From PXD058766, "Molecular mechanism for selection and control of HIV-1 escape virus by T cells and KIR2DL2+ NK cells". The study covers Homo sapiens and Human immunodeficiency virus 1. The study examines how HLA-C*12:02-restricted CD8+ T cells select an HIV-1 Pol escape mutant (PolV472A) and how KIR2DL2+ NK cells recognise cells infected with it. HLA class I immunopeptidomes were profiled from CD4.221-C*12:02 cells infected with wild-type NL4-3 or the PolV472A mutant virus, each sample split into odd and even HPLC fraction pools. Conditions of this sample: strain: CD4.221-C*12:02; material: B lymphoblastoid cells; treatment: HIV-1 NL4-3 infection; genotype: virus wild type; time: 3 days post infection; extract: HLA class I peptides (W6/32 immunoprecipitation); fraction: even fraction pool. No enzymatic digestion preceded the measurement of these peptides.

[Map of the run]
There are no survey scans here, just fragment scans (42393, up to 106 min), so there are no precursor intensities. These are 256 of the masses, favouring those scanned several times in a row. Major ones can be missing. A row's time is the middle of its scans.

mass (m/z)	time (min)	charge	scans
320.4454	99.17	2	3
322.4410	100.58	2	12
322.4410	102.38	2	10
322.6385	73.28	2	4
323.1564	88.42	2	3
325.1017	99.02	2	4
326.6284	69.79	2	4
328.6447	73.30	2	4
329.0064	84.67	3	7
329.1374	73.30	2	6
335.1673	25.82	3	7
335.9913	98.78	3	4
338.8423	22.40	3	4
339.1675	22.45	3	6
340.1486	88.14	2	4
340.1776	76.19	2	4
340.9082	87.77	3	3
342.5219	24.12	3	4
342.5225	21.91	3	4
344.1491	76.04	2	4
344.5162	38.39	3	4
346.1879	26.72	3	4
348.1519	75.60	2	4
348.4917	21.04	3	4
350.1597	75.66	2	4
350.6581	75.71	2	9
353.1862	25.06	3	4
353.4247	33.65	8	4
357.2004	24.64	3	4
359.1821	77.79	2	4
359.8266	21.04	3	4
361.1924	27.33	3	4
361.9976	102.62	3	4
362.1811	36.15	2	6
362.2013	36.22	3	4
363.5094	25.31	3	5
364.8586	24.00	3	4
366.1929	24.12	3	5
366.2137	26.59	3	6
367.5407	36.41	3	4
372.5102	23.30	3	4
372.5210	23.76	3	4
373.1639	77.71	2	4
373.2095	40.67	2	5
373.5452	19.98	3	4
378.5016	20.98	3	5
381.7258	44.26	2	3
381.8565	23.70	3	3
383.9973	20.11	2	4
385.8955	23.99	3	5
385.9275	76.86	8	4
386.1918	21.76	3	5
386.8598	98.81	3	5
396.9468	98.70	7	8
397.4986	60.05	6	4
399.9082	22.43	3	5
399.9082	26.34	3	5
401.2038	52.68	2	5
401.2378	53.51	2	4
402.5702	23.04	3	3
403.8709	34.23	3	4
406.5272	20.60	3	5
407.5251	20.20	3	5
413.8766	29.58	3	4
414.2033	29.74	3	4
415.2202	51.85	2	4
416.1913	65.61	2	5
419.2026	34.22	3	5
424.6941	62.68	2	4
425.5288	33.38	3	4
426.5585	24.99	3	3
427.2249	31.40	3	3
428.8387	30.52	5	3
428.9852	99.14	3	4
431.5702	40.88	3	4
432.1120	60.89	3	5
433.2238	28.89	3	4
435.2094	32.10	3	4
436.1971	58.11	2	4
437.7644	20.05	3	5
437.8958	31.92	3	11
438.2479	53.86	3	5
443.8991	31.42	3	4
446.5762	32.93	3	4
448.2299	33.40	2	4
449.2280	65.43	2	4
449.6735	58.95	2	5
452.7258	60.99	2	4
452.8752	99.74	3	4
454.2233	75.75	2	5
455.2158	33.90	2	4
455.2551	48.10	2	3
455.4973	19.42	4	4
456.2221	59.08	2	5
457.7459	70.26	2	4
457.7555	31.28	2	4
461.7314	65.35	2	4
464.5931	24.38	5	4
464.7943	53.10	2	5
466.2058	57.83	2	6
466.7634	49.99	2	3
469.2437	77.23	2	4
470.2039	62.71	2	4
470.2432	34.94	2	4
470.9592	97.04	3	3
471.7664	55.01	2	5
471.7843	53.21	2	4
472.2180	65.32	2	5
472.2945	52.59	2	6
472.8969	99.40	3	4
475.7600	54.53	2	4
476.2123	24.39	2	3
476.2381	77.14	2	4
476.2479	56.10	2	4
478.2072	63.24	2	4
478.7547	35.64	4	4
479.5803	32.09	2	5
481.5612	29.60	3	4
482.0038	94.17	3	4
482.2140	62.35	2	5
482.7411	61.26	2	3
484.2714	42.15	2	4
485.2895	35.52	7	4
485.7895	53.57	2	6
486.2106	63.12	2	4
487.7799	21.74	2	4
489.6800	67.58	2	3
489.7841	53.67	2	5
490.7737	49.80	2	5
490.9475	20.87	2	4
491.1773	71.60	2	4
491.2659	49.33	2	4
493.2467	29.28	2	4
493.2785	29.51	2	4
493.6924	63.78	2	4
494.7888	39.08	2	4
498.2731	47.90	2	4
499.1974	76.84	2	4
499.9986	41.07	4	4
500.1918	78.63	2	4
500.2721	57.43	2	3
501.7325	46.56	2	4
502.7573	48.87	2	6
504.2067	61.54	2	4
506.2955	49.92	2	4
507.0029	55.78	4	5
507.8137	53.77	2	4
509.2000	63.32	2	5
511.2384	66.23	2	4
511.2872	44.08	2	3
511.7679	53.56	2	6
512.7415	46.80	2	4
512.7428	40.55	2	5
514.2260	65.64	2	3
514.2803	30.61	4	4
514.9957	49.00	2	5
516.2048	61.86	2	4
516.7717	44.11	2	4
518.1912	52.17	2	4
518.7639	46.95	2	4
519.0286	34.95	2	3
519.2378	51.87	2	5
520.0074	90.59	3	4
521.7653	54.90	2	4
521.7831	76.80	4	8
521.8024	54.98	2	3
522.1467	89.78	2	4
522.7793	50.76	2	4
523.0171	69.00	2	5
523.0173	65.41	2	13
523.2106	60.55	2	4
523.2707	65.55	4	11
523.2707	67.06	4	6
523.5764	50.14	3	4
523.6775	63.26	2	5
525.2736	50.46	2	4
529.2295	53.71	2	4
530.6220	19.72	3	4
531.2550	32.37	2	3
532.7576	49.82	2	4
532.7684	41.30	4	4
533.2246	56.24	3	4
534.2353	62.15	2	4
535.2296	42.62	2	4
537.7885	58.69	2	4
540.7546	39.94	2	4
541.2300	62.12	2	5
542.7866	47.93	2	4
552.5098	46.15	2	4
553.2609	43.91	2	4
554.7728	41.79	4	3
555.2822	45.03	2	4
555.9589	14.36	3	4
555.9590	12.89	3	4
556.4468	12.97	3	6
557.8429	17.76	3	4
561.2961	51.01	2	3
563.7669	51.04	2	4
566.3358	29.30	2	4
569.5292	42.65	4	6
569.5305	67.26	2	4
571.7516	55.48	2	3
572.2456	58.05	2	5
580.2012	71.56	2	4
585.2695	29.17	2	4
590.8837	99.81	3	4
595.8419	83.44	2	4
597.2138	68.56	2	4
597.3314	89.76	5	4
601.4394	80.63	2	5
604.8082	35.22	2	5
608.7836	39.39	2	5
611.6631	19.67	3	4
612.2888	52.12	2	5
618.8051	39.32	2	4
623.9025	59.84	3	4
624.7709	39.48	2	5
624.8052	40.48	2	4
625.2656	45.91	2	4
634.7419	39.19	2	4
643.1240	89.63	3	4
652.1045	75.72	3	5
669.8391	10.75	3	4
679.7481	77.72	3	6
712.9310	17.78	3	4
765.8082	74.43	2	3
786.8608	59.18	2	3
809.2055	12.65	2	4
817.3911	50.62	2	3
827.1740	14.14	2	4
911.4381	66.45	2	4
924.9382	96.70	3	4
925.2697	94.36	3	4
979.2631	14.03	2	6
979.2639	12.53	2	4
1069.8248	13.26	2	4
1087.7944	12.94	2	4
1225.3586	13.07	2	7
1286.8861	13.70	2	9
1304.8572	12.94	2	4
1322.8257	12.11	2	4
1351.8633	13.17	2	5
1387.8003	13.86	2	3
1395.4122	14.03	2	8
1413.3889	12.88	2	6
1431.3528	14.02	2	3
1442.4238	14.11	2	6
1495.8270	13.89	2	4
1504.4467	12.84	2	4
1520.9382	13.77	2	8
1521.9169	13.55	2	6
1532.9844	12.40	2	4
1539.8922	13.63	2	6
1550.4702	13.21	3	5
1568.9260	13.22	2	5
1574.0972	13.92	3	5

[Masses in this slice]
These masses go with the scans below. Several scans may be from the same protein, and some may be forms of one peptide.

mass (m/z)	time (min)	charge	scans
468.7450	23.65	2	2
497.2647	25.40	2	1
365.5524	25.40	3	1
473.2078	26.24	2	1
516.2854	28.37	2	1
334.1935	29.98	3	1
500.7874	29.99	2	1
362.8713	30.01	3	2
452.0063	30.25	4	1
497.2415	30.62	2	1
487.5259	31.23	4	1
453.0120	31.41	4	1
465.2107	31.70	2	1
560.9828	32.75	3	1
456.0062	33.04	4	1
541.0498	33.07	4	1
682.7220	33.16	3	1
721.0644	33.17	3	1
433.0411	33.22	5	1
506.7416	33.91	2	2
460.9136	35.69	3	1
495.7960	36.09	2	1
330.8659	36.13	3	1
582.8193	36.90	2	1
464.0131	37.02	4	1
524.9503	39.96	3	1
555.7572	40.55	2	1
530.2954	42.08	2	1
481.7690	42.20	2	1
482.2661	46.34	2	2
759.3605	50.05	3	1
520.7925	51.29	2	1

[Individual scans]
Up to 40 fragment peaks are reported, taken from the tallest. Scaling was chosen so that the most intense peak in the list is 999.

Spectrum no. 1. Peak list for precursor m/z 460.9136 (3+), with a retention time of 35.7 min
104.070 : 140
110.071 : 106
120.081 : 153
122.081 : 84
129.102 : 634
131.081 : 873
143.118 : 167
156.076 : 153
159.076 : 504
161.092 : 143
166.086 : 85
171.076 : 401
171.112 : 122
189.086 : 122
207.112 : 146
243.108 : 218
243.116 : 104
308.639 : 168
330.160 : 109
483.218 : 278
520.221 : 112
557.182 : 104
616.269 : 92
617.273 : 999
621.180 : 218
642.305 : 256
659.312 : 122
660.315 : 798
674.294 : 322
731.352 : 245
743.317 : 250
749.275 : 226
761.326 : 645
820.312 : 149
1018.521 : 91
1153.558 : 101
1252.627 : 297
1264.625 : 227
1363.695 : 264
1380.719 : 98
Rank 1: KSFGGEKWKTNV [low, 60%]
Peak annotations: y11 at 1252.627; imm F at 120.081; precursor at 1380.719; y9 at 1018.521

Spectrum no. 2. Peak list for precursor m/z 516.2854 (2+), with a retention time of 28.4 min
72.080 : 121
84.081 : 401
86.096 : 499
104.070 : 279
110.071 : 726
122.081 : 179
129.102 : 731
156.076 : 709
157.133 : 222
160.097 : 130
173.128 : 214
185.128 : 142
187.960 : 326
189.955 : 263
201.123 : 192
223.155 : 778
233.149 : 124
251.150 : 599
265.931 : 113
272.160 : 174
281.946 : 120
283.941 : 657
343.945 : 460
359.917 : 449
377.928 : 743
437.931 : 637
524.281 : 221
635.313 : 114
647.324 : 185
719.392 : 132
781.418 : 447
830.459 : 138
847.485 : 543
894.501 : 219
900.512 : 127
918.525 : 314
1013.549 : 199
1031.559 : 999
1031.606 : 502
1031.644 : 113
Rank 1: HIKEPLGTH [high, 99%]
Peak annotations: precursor at 1031.559; a2 at 223.155; imm H at 110.071; y1 at 156.076; b2 at 251.150; imm L/I at 86.096; y7 at 781.418; imm K-NH3 at 84.081; y5 at 524.281; y8 at 894.501; internal LGT at 272.160; y6-H2O at 635.313

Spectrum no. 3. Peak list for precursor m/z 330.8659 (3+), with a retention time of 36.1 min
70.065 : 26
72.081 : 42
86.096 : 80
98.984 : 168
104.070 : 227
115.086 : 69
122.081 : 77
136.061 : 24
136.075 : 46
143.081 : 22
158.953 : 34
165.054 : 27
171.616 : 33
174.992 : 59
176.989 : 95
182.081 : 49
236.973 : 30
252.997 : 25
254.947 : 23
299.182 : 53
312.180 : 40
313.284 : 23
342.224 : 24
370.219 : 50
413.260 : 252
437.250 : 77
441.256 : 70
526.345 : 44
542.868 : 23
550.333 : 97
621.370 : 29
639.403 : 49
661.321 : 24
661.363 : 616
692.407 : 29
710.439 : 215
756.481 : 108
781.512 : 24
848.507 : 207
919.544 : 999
Rank 1: AARAALRVY [high, 99%]
Peak annotations: y8 at 919.544; a5 at 413.260; b7 at 710.439; y7 at 848.507; y4 at 550.333; imm L/I at 86.096; y3 at 437.250; b5 at 441.256; a2 at 115.086; b3 at 299.182; b4 at 370.219; y1 at 182.081; imm Y at 136.075; imm V at 72.081; y6 at 692.407; y5 at 621.370; a4 at 342.224; b2 at 143.081

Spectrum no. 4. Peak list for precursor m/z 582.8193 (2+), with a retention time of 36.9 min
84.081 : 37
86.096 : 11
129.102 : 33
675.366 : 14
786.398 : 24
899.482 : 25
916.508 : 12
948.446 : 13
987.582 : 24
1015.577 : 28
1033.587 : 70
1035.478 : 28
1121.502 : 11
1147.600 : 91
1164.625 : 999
Rank 1: RAYQRQLVM [fairly high, 90%]
Peak annotations: precursor at 1164.625; b8 at 1015.577; b7-NH3 at 899.482; b6-NH3 at 786.398; a8 at 987.582; b5 at 675.366; b7 at 916.508; imm L/I at 86.096

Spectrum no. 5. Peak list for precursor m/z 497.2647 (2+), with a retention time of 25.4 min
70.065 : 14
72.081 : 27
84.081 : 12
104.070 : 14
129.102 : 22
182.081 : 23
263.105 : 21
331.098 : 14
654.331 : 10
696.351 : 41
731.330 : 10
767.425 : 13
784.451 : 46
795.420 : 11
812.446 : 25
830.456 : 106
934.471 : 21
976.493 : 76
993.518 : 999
Rank 1: RASRGGQVY [low, 60%]
Peak annotations: precursor at 993.518; a8 at 784.451; b7-NH3 at 696.351; imm V at 72.081; b8 at 812.446; y1 at 182.081; b8-NH3 at 795.420

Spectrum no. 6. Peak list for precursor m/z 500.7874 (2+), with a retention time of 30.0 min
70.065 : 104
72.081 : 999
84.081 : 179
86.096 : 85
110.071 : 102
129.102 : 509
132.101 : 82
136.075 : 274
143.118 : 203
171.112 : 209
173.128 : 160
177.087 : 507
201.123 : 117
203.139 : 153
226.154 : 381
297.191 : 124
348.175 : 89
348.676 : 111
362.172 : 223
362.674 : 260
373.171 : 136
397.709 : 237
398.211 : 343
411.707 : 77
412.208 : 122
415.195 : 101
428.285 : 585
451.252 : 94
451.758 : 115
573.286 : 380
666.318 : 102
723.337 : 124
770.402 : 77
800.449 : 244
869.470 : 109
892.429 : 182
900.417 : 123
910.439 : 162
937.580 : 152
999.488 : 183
Rank 1: VTKEDPKAL [high, 99%]
Peak annotations: imm V at 72.081; y4 at 428.285; b5 at 573.286; y7 at 800.449; imm K-NH3 at 84.081; a2 at 173.128; y2 at 203.139; internal KED at 373.171; internal PKA at 297.191; b2 at 201.123; b8 at 869.470; imm P at 70.065; y8(2+) at 451.252; imm L/I at 86.096; y1 at 132.101

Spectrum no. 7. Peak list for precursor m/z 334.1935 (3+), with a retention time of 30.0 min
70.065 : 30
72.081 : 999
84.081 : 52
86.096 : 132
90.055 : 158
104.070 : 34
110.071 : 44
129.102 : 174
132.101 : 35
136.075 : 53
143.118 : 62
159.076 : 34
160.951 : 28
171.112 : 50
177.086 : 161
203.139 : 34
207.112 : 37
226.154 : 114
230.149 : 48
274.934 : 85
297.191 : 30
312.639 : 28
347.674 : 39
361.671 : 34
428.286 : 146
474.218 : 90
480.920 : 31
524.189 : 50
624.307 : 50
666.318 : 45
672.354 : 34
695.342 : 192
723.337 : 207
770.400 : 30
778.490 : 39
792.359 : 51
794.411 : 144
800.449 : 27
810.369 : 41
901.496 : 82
The same neutral mass as scan 6, in a different charge state and at about the same time. The peaks in common include that scan's y1, y2, y4 and y7.
Rank 1: VTKEDPKAL [high, 99%]
Peak annotations: imm V at 72.081; y4 at 428.286; imm L/I at 86.096; internal PK at 226.154; internal TKED at 474.218; y8 at 901.496; imm K-NH3 at 84.081; internal TK at 230.149; y1 at 132.101; y2 at 203.139; y6 at 672.354; imm P at 70.065; internal PKA at 297.191; y7 at 800.449

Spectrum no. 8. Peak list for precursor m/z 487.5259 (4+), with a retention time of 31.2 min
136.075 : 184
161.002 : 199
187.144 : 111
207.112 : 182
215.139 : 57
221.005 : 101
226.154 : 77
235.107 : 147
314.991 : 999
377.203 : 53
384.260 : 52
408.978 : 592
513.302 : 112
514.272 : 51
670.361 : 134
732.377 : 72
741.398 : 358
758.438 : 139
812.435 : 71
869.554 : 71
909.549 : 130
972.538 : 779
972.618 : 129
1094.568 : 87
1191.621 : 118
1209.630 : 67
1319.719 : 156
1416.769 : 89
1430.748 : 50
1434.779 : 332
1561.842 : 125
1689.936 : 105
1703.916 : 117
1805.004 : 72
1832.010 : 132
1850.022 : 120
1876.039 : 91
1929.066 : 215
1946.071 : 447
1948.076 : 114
Rank 1: AAKLEPKSFKHTHIDKP [high, 99%]
Peak annotations: b9 at 972.538; y12 at 1434.779; y11-H2O at 1319.719; b16 at 1832.010; y10-H2O at 1191.621; b15 at 1703.916; b5 at 513.302; y16 at 1876.039; y12-H2O at 1416.769; y2-H2O at 226.154; y15 at 1805.004; y10 at 1209.630; b4 at 384.260; internal FKHT at 514.272

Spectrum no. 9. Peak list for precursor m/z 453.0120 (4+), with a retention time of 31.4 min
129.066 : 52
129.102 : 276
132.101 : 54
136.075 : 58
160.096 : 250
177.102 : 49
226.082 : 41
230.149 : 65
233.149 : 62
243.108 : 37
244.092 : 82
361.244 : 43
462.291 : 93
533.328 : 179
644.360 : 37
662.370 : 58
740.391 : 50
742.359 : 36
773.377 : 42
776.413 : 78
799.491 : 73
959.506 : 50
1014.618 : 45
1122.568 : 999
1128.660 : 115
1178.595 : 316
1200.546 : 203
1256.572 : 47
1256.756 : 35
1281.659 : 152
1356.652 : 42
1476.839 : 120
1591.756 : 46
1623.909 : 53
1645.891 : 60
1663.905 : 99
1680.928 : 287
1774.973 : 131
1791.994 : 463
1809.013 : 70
Rank 1: KGFGYKNSKFHRVIK [high, 99%]
Peak annotations: y14 at 1680.928; y1-H2O at 129.102; y12 at 1476.839; y9 at 1128.660; y14-NH3 at 1663.905; y6 at 799.491; precursor at 1809.013; b14-NH3 at 1645.891; imm Y at 136.075; y13 at 1623.909; y8 at 1014.618; y10 at 1256.756

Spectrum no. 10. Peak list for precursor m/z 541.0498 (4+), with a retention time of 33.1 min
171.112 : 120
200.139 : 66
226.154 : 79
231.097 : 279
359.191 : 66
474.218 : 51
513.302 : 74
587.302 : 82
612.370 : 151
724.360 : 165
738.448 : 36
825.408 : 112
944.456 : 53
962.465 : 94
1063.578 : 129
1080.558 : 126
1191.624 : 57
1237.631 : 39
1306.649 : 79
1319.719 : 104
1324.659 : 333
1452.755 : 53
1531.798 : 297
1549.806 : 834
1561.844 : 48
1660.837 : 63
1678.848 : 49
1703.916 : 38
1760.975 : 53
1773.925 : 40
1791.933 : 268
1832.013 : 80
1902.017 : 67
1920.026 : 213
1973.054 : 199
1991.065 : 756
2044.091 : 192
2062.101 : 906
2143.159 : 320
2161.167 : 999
Rank 1: VAAKLEPKSFKHTHIDKPD [high, 99%]
Peak annotations: precursor at 2161.167; y18 at 2062.101; y13 at 1549.806; y17 at 1991.065; y11 at 1324.659; y13-H2O at 1531.798; y2 at 231.097; y15 at 1791.933; y16 at 1920.026; y17-H2O at 1973.054; y18-H2O at 2044.091; y6 at 724.360; b6 at 612.370; b2 at 171.112; y7 at 825.408; y8 at 962.465; y5 at 587.302; internal PK at 226.154; y11-H2O at 1306.649; y16-H2O at 1902.017; y3 at 359.191; internal AK at 200.139; y14-H2O at 1660.837; y12 at 1452.755; y8-H2O at 944.456; y4 at 474.218; y14 at 1678.848; y15-H2O at 1773.925; y10 at 1237.631

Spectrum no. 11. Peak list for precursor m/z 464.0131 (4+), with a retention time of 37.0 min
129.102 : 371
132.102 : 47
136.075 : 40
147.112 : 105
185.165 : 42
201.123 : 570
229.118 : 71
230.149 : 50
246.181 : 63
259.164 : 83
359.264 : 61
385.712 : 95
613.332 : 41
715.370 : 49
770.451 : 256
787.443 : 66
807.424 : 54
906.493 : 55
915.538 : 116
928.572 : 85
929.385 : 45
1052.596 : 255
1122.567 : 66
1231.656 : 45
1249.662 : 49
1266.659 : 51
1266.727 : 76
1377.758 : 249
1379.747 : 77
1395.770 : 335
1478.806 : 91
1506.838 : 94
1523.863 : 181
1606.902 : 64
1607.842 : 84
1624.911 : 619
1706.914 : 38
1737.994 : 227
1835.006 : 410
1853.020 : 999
Rank 1: DLTKETLHKQYHLVK [high, 99%]
Peak annotations: precursor at 1853.020; y13 at 1624.911; a2 at 201.123; y1-H2O at 129.102; y11 at 1395.770; y8 at 1052.596; y11-H2O at 1377.758; y14 at 1737.994; y12 at 1523.863; y7 at 915.538; y1 at 147.112; y6-NH3(2+) at 385.712; y12-NH3 at 1506.838; b13 at 1607.842; y10 at 1266.727; b2 at 229.118; y6 at 787.443; y13-H2O at 1606.902; y2 at 246.181; y3 at 359.264; internal TK at 230.149; imm Y at 136.075; b14 at 1706.914

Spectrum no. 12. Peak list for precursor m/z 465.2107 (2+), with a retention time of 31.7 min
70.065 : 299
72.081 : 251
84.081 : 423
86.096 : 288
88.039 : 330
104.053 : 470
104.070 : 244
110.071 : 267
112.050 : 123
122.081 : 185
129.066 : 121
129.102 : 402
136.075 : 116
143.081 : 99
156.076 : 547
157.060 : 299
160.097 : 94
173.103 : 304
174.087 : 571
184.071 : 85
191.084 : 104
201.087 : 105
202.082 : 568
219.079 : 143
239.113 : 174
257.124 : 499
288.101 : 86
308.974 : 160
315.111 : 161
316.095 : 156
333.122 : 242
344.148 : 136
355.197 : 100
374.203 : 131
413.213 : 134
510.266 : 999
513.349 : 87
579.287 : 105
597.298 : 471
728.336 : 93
Rank 1: NSMSPGVTH [high, 99%]
Peak annotations: y5 at 510.266; a2 at 174.087; b2 at 202.082; y1 at 156.076; y2 at 257.124; y6 at 597.298; imm M at 104.053; imm P at 70.065; imm H at 110.071; imm V at 72.081; b3 at 333.122; y2-H2O at 239.113; b3-H2O at 315.111; b3-NH3 at 316.095; internal SM at 219.079; y4 at 413.213; y6-H2O at 579.287; internal SM-CO at 191.084; internal PGVT at 355.197; y7 at 728.336; b2-H2O at 184.071

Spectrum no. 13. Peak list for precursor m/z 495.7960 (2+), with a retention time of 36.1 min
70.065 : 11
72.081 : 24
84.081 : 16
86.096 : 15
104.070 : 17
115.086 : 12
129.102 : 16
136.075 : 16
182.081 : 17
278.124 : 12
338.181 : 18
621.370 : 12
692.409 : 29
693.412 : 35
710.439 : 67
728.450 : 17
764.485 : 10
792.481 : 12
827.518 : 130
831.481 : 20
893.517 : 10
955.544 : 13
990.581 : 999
Same neutral mass as scan 3, in a different charge state and at about the same time. The peaks in common include that scan's b7, y1, y5 and y6.
Rank 1: AARAALRVY [high, 99%]
Peak annotations: precursor at 990.581; b7 at 710.439; b7-NH3 at 693.412; y6 at 692.409; imm V at 72.081; y7-NH3 at 831.481; y1 at 182.081; imm Y at 136.075; imm L/I at 86.096; a2 at 115.086; b8-NH3 at 792.481; y5 at 621.370

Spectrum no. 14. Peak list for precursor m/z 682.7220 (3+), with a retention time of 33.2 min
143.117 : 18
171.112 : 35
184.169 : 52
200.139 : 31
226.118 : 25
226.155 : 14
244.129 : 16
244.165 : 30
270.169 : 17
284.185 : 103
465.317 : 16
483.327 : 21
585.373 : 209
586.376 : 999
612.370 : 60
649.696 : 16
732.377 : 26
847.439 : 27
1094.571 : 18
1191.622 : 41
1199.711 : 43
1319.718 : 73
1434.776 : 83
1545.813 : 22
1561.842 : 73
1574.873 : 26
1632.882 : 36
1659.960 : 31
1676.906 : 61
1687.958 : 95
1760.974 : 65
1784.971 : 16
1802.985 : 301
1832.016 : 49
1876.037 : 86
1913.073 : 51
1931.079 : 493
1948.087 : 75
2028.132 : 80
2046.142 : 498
Compared with scan 8, this peptide measures about 99.07 Da heavier. Recurring here: that scan's y12 and y16. Shifted by that mass: scan 8's b4 to 483.327 (b5 here), b5 to 612.370 (b6 here), b15 to 1802.985 (b16 here), b16 to 1931.079 (b17 here).
Rank 1: VAAKLEPKSFKHTHIDKP [high, 99%]
Peak annotations: precursor at 2046.142; b17 at 1931.079; b16 at 1802.985; b15 at 1687.958; y16 at 1876.037; y12 at 1434.776; y11-H2O at 1319.718; y14 at 1676.906; b6 at 612.370; b17-H2O at 1913.073; b11 at 1199.711; y10-H2O at 1191.622; b2 at 171.112; a15 at 1659.960; y2 at 244.165; y7 at 847.439; b14 at 1574.873; y13-H2O at 1545.813; b5 at 483.327; a2 at 143.117; b16-H2O at 1784.971; b5-H2O at 465.317; y17(3+) at 649.696; y2-H2O at 226.155

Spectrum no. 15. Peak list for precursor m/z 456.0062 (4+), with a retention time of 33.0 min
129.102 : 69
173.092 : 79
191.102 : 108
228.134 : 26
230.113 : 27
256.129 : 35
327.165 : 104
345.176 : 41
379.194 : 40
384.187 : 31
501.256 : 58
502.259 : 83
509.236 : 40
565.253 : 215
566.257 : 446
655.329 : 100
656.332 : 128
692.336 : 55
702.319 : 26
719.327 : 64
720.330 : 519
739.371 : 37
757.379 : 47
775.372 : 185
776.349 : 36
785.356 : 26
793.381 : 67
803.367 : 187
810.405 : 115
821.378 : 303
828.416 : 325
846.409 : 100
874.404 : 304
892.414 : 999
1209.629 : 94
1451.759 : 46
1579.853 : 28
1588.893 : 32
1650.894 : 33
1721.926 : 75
Relative to scan 14, the neutral mass is about 225.15 Da lighter. Moved by the same mass: scan 14's y12 to 1209.629 (y10 here), y14 to 1451.759 (y12 here), y16 to 1650.894 (y14 here).
Rank 1: VAAKLEPKSFKHTHID [fairly high, 90%]
Peak annotations: y10 at 1209.629; y15 at 1721.926; y12 at 1451.759; y14 at 1650.894; y3 at 384.187; y13 at 1579.853

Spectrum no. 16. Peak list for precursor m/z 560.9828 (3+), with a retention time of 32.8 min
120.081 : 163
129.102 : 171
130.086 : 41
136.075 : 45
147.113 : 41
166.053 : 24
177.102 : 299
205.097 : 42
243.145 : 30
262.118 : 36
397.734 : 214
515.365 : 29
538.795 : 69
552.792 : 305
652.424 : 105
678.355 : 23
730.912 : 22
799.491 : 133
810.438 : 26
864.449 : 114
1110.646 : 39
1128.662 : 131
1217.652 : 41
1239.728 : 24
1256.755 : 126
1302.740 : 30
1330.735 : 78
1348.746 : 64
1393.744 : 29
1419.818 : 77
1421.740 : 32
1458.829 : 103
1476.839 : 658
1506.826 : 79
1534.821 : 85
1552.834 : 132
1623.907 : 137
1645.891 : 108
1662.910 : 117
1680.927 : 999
Compared with scan 9, the neutral mass is about 128.09 Da lighter. Shared peaks include that scan's y6, y9, y10, y12 and y13.
Rank 1: GFGYKNSKFHRVIK [high, 99%]
Peak annotations: precursor at 1680.927; y12 at 1476.839; a2 at 177.102; y1-H2O at 129.102; imm F at 120.081; y13 at 1623.907; y6 at 799.491; y9 at 1128.662; y10 at 1256.755; y5 at 652.424; y12-H2O at 1458.829; b13 at 1534.821; a13 at 1506.826; y11 at 1419.818; imm Y at 136.075; b2 at 205.097; y1-NH3 at 130.086; y1 at 147.113; y9-H2O at 1110.646; b3 at 262.118; b12 at 1421.740; internal KN at 243.145; y4 at 515.365; a12 at 1393.744; y10-NH3 at 1239.728

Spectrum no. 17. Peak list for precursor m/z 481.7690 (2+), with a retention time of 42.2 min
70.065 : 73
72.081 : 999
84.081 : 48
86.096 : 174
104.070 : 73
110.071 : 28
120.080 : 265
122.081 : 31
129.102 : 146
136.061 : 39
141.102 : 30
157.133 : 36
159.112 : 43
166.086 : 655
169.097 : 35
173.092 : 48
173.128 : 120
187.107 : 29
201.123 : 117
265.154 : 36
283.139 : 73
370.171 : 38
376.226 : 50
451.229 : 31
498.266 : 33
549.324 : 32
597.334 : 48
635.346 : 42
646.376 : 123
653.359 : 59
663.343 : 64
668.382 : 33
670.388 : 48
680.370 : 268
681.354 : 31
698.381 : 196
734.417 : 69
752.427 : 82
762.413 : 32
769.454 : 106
Rank 1: VTKPANSVF [fairly high, 90%]
Peak annotations: imm V at 72.081; y1 at 166.086; b7-H2O at 680.370; imm F at 120.080; b7 at 698.381; a2 at 173.128; b2 at 201.123; internal PAN at 283.139; imm P at 70.065; imm K-NH3 at 84.081; a7 at 670.388; internal SV-CO at 159.112; internal PANS at 370.171; y2 at 265.154; internal PA at 169.097; y7 at 762.413; b7-NH3 at 681.354; internal PA-CO at 141.102; internal SV at 187.107

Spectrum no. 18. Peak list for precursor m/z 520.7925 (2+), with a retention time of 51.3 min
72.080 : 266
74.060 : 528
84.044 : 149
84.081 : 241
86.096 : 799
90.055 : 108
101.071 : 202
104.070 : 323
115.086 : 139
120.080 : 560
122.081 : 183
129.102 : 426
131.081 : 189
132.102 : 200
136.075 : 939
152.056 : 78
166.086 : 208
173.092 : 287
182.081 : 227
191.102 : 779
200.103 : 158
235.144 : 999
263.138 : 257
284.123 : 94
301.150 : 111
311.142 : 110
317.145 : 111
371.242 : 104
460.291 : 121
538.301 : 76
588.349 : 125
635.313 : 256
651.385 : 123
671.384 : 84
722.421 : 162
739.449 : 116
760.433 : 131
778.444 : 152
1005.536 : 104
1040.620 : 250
Rank 1: YVKFLAQTA [high, 99%]
Peak annotations: a2 at 235.144; imm Y at 136.075; imm L/I at 86.096; y2 at 191.102; imm F at 120.080; imm T at 74.060; y2-H2O at 173.092; imm V at 72.080; b2 at 263.138; imm K-NH3 at 84.081; imm Q at 101.071; b6 at 722.421; internal AQ at 200.103; y7 at 778.444; imm Q-NH3 at 84.044; y7-H2O at 760.433; b5 at 651.385; internal KFLA at 460.291; y3-H2O at 301.150; y1 at 90.055; b4 at 538.301

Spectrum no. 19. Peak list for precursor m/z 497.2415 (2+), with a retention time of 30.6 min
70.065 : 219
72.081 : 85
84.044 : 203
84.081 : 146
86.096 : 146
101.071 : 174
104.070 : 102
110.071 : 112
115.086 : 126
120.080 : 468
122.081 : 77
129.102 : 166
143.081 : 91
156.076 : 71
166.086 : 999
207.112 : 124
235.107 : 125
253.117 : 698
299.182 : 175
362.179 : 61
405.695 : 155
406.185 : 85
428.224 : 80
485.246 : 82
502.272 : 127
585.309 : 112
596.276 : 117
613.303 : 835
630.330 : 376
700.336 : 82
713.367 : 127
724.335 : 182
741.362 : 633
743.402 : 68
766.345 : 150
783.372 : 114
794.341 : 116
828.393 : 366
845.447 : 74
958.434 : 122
Rank 1: AAREGQQSF [high, 99%]
Peak annotations: y1 at 166.086; b6 at 613.303; y2 at 253.117; b7 at 741.362; imm F at 120.080; b8 at 828.393; imm E-H2O at 84.044; b7-NH3 at 724.335; b3 at 299.182; imm Q at 101.071; b8-H2O(2+) at 405.695; a7 at 713.367; a2 at 115.086; y2-H2O at 235.107; b6-NH3 at 596.276; a6 at 585.309; b2 at 143.081; b8-NH3(2+) at 406.185; b5 at 485.246; b4 at 428.224; b7-H2O(2+) at 362.179

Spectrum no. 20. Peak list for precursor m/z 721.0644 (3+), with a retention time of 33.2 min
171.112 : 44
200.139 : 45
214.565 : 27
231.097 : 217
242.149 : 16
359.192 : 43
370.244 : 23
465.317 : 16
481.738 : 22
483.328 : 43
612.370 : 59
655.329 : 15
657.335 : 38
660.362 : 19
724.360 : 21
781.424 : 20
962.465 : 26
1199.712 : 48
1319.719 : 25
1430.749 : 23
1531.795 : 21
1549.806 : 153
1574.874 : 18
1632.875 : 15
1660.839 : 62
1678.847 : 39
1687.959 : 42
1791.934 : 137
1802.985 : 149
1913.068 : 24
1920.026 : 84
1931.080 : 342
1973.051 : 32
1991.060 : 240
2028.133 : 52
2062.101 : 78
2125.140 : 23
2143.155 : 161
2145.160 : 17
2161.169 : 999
Same neutral mass as scan 10, in a different charge state and at about the same time. The peaks in common include scan 10's y6, y8, y13, y14, y15, y16, y17 and y18.
Rank 1: VAAKLEPKSFKHTHIDKPD [high, 99%]
Peak annotations: precursor at 2161.169; b17 at 1931.080; y17 at 1991.060; y2 at 231.097; y13 at 1549.806; b16 at 1802.985; y15 at 1791.934; y16 at 1920.026; y18 at 2062.101; y14-H2O at 1660.839; b6 at 612.370; b18 at 2028.133; b11 at 1199.712; internal AK at 200.139; b2 at 171.112; y3 at 359.192; b5 at 483.328; b15 at 1687.959; y14 at 1678.847; y17-H2O at 1973.051; y8 at 962.465; b17-H2O at 1913.068; b4 at 370.244; y8(2+) at 481.738; y6 at 724.360; y13-H2O at 1531.795; b14 at 1574.874; b3 at 242.149; b5-H2O at 465.317

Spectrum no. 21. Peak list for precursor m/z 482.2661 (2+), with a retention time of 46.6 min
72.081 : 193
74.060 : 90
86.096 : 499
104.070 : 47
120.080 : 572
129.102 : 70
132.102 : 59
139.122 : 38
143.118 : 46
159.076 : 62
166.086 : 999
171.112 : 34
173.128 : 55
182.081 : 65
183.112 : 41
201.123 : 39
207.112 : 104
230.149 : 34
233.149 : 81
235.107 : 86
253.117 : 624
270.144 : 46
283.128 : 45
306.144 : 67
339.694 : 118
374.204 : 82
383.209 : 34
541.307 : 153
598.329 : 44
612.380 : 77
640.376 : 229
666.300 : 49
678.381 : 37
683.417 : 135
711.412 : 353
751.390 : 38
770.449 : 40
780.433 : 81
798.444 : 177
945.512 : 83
Rank 1: IARAEVASF [high, 99%]
Peak annotations: y1 at 166.086; y2 at 253.117; imm F at 120.080; imm L/I at 86.096; b7 at 711.412; b6 at 640.376; imm V at 72.081; b8 at 798.444; b5 at 541.307; a7 at 683.417; y2-H2O at 235.107; b8-H2O at 780.433; a6 at 612.380; y3-H2O at 306.144; internal AS at 159.076; internal VA-CO at 143.118; a8 at 770.449; internal VA at 171.112

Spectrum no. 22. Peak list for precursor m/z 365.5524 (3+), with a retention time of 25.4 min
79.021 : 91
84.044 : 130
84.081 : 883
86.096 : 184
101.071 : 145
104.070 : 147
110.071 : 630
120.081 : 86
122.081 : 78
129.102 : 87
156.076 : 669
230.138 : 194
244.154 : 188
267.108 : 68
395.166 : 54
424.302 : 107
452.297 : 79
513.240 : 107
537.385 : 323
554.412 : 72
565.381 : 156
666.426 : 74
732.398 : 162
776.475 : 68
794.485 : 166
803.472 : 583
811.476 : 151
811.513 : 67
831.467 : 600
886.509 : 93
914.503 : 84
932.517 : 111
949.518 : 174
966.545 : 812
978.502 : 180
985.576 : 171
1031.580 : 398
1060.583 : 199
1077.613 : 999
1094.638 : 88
Rank 1: KARLITQQH [high, 99%]
Peak annotations: imm K-NH3 at 84.081; y8 at 966.545; y1 at 156.076; imm H at 110.071; imm L/I at 86.096; y8-NH3 at 949.518; b7-NH3 at 794.485; b5-NH3 at 565.381; imm Q at 101.071; imm Q-NH3 at 84.044; y4 at 513.240; precursor at 1094.638; b4-NH3 at 452.297; b6-NH3 at 666.426; y2-NH3 at 267.108; b7 at 811.513; y3-NH3 at 395.166

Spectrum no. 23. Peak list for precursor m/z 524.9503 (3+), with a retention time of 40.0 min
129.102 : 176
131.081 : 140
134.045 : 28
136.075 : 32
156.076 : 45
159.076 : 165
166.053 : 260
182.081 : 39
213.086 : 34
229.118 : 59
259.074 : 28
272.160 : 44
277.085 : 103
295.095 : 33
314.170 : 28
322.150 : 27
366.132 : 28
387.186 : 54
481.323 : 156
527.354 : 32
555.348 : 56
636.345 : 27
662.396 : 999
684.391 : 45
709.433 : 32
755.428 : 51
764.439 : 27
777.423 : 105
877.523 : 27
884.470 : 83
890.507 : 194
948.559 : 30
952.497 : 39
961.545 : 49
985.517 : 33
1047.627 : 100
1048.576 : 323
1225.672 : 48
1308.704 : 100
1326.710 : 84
Rank 1: NAKAVVKTFHETLD [low, 60%]
Peak annotations: b12-H2O at 1308.704; b12 at 1326.710; y2-H2O at 229.118; b11 at 1225.672; y1 at 134.045

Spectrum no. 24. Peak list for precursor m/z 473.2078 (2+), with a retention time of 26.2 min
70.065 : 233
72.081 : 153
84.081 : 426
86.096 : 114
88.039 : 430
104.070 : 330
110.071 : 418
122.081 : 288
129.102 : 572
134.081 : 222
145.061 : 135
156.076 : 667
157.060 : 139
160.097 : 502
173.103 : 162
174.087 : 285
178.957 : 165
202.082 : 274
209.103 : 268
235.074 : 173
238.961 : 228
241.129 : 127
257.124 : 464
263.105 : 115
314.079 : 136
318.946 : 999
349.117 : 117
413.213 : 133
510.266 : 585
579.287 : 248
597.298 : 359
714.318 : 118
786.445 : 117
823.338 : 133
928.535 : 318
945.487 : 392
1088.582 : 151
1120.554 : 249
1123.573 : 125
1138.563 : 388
Compared with scan 12, the neutral mass is about 15.99 Da heavier. Recurring here: scan 12's b2, y1, y2, y4, y5 and y6. Shifted by that mass: that scan's b3 to 349.117.
Rank 1: NSM(ox)SPGVTH [high, 99%]
Peak annotations: y1 at 156.076; y5 at 510.266; y2 at 257.124; imm H at 110.071; y6 at 597.298; a2 at 174.087; b2 at 202.082; y6-H2O at 579.287; imm P at 70.065; imm V at 72.081; y4 at 413.213; b3 at 349.117

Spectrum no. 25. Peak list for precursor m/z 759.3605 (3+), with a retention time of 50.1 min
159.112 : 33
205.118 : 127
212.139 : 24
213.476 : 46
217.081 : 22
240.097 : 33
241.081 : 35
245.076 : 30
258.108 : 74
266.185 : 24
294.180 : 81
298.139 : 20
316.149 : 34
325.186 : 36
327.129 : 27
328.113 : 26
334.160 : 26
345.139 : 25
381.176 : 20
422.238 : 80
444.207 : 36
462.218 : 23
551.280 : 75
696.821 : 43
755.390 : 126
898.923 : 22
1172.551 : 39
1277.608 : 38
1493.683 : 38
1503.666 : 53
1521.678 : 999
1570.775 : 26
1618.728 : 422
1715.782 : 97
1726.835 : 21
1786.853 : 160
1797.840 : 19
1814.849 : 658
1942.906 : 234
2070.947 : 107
Rank 1: DETGAKVERADGYEPPVQESV [fairly high, 90%]
Peak annotations: b14 at 1521.678; b17 at 1814.849; b15 at 1618.728; b18 at 1942.906; a17 at 1786.853; y2 at 205.118; y7 at 755.390; b16 at 1715.782; internal PPV at 294.180; internal PPVQ at 422.238; internal PPVQE at 551.280; internal QE at 258.108; b14-H2O at 1503.666; b13(2+) at 696.821; b11 at 1172.551; a14 at 1493.683; internal PVQ at 325.186; y4-H2O at 444.207; y3-H2O at 316.149; internal QE-H2O at 240.097; b2 at 245.076; internal QES-H2O at 327.129; b3-H2O at 328.113; y3 at 334.160; internal QES at 345.139; y4 at 462.218; b17-H2O(2+) at 898.923; a2 at 217.081

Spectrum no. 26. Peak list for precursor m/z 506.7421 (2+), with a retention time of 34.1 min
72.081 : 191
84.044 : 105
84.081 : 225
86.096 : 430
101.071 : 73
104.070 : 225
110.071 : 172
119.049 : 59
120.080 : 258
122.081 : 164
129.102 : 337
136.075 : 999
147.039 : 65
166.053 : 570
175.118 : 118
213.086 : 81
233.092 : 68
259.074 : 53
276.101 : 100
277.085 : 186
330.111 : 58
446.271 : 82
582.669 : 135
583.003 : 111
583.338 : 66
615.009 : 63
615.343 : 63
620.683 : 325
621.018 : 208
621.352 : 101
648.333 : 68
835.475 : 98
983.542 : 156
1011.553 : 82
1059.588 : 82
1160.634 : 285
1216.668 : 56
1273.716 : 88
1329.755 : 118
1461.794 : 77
Rank 1: FSKADVAQM(ox) [fairly high, 90%]
Peak annotations: y1 at 166.053; imm F at 120.080; imm K-NH3 at 84.081; imm V at 72.081; y2-NH3 at 277.085; imm Q-NH3 at 84.044; y2-H2O at 276.101; imm Q at 101.071; b6 at 648.333

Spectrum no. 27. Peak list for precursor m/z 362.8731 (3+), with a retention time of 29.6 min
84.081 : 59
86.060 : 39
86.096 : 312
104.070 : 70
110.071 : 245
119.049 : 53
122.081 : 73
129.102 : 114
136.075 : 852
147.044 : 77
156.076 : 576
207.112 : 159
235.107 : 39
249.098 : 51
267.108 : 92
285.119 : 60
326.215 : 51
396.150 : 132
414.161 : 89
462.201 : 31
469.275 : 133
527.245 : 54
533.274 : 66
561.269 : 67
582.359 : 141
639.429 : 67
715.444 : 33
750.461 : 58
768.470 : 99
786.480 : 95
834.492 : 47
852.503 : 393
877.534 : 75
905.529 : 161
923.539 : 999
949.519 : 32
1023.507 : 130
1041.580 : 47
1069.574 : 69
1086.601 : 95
Rank 1: YAVRAIKEH [high, 99%]
Peak annotations: y8 at 923.539; imm Y at 136.075; y1 at 156.076; y7 at 852.503; imm L/I at 86.096; imm H at 110.071; y8-H2O at 905.529; y3(2+) at 207.112; precursor at 1086.601; y2-H2O at 267.108; y2 at 285.119; imm K-NH3 at 84.081; y7-H2O at 834.492; b2 at 235.107

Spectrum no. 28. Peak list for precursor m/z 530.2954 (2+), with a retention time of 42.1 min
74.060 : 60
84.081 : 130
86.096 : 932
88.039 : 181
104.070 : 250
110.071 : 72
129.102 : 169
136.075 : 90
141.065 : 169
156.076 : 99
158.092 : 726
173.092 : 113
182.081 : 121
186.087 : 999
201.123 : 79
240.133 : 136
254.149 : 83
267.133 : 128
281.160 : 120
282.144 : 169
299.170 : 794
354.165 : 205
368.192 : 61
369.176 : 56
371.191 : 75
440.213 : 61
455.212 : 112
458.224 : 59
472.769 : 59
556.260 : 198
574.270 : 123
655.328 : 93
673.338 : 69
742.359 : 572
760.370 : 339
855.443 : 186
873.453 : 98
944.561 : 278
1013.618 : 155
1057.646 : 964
Rank 1: KVAELYSIH [low, 40%]
Peak annotations: imm L/I at 86.096; imm K-NH3 at 84.081; y1 at 156.076; imm Y at 136.075; imm H at 110.071

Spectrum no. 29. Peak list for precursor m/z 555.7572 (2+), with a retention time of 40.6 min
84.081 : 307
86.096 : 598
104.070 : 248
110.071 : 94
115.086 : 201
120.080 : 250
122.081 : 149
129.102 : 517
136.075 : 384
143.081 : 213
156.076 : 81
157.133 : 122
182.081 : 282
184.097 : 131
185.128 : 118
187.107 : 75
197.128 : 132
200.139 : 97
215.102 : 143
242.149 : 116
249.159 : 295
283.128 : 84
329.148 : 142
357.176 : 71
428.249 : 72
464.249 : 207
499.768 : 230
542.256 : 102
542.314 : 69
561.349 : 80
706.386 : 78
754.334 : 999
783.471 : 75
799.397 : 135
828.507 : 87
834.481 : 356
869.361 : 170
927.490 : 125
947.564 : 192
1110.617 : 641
Rank 1: AAVDPDSGLEH [high, 99%]
Peak annotations: y7 at 754.334; imm L/I at 86.096; b2 at 143.081; a2 at 115.086; y8 at 869.361; y6(2+) at 329.148; b3 at 242.149; y5 at 542.256; imm H at 110.071; y1 at 156.076; b4 at 357.176

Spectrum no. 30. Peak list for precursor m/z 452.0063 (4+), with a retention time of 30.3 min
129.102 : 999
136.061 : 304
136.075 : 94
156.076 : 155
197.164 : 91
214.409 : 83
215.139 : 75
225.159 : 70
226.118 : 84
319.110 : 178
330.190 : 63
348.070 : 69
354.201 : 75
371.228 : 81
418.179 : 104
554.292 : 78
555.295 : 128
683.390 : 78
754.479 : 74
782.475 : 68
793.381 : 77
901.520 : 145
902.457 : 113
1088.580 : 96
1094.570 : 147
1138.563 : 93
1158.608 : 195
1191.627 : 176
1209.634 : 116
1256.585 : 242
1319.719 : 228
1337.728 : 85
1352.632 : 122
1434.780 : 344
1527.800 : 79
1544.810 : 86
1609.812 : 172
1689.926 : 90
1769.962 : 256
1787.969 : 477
Compared with scan 8, the neutral mass is about 142.08 Da lighter. Shared peaks include scan 8's y10 and y12. Moved by the same mass: that scan's b5 to 371.228 (b3 here), b16 to 1689.926 (b14 here).
Rank 1: KLEPKSFKHTHIDKP [fairly high, 90%]
Peak annotations: y12 at 1434.780; y11-H2O at 1319.719; y10-H2O at 1191.627; y10 at 1209.634; b14 at 1689.926; b13-NH3 at 1544.810; y11 at 1337.728; b3 at 371.228; b3-NH3 at 354.201; b2-NH3 at 225.159

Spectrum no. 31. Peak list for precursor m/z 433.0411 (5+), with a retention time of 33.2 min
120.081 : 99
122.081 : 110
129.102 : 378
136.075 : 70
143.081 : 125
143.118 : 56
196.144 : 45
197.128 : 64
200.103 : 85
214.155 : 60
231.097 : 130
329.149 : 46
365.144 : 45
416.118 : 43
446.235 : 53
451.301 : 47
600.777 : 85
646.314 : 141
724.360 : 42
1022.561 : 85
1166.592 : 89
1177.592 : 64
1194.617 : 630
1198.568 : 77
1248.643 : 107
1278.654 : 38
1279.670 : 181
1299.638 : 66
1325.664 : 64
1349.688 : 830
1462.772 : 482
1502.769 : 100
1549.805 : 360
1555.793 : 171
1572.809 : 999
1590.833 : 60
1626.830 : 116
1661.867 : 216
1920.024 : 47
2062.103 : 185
Same neutral mass as scan 10, in a different charge state and at about the same time. The peaks in common include scan 10's y2, y6, y13, y16 and y18.
Rank 1: VAAKLEPKSFKHTHIDKPD [fairly high, 90%]
Peak annotations: y13 at 1549.805; y18 at 2062.103; y2 at 231.097; imm F at 120.081; a3 at 214.155; a2 at 143.118; y16 at 1920.024; y6 at 724.360

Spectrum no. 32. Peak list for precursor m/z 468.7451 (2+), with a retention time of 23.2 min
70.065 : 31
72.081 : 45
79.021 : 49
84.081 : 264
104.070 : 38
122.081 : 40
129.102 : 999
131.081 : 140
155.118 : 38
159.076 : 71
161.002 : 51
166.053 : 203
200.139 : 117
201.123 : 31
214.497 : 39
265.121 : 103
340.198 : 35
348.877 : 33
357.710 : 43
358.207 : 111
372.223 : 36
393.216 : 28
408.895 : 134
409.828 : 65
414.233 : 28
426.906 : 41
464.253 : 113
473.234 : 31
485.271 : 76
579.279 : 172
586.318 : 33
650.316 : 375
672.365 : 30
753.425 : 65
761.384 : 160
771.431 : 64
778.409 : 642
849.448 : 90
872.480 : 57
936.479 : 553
Rank 1: SAKADAKVM(ox) [high, 99%]
Peak annotations: y7 at 778.409; precursor at 936.479; y6 at 650.316; imm K-NH3 at 84.081; y1 at 166.053; y5 at 579.279; y7-NH3 at 761.384; a2 at 131.081; internal AK at 200.139; y4 at 464.253; b4 at 358.207; y2 at 265.121; y8 at 849.448; b2 at 159.076; b8-H2O at 753.425; b8 at 771.431; imm V at 72.081; b4-H2O at 340.198; y6-CH4SO at 586.318; b5 at 473.234; y2-CH4SO at 201.123; b7 at 672.365; internal DAKV at 414.233; y3 at 393.216

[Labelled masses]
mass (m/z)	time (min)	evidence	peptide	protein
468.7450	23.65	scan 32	SAKADAKVM(ox)	TOP1
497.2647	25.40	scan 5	RASRGGQVY (uncertain)	SEC24D, if the peptide is right
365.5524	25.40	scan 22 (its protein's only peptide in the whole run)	KARLITQQH	GCC1 (rests on one peptide)
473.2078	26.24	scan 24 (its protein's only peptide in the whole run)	NSM(ox)SPGVTH	MEF2C (rests on one peptide)
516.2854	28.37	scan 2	HIKEPLGTH	TSR1
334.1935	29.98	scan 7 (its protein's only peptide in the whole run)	VTKEDPKAL	DFFA (rests on one peptide)
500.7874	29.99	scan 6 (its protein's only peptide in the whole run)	VTKEDPKAL	DFFA (rests on one peptide)
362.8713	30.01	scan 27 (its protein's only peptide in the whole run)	YAVRAIKEH	DDX1 (rests on one peptide)
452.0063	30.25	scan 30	KLEPKSFKHTHIDKP	TM9SF2
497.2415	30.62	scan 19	AAREGQQSF	TRIP12
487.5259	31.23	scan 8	AAKLEPKSFKHTHIDKP	TM9SF2
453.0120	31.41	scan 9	KGFGYKNSKFHRVIK	PPIB
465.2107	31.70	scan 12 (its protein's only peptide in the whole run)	NSMSPGVTH	MEF2C (rests on one peptide)
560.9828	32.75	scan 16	GFGYKNSKFHRVIK	PPIB
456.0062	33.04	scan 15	VAAKLEPKSFKHTHID	TM9SF2
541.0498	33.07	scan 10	VAAKLEPKSFKHTHIDKPD	TM9SF2
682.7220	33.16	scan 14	VAAKLEPKSFKHTHIDKP	TM9SF2
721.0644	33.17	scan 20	VAAKLEPKSFKHTHIDKPD	TM9SF2
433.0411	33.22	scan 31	VAAKLEPKSFKHTHIDKPD	TM9SF2
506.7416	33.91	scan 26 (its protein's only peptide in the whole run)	FSKADVAQM(ox)	MTERF3 (rests on one peptide)
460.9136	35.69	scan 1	KSFGGEKWKTNV (uncertain)	TM9SF2, if the peptide is right
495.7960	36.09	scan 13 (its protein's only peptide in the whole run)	AARAALRVY	DHRSX (rests on one peptide)
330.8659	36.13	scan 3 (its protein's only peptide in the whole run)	AARAALRVY	DHRSX (rests on one peptide)
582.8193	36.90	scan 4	RAYQRQLVM	SEC24D
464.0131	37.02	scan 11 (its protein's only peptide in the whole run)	DLTKETLHKQYHLVK	LGMN (rests on one peptide)
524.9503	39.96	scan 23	NAKAVVKTFHETLD (uncertain)	CD81, if the peptide is right
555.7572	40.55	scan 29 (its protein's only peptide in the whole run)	AAVDPDSGLEH	PARP1 (rests on one peptide)
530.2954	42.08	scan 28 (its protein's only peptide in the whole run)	KVAELYSIH (only a guess)	SPECC1L, if the peptide is right (rests on one peptide)
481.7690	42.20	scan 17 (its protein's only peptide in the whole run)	VTKPANSVF	ZC3HAV1 (rests on one peptide)
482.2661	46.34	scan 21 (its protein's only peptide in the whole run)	IARAEVASF	SAC3D1 (rests on one peptide)
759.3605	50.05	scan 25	DETGAKVERADGYEPPVQESV	RPS3A
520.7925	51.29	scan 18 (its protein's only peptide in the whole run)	YVKFLAQTA	ADI1 (rests on one peptide)

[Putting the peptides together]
- Scans 8, 10, 14, 15, 20, 30 and 31: 5 peptides of Transmembrane 9 superfamily member 2 (TM9SF2, Q99805). These scans cover residues 231-249 of its 663 residues. Scan 1 may belong here too.
- Scans 9 and 16: 2 peptides of Peptidyl-prolyl cis-trans isomerase B (PPIB, P23284). These scans cover residues 84-98 of its 216 residues.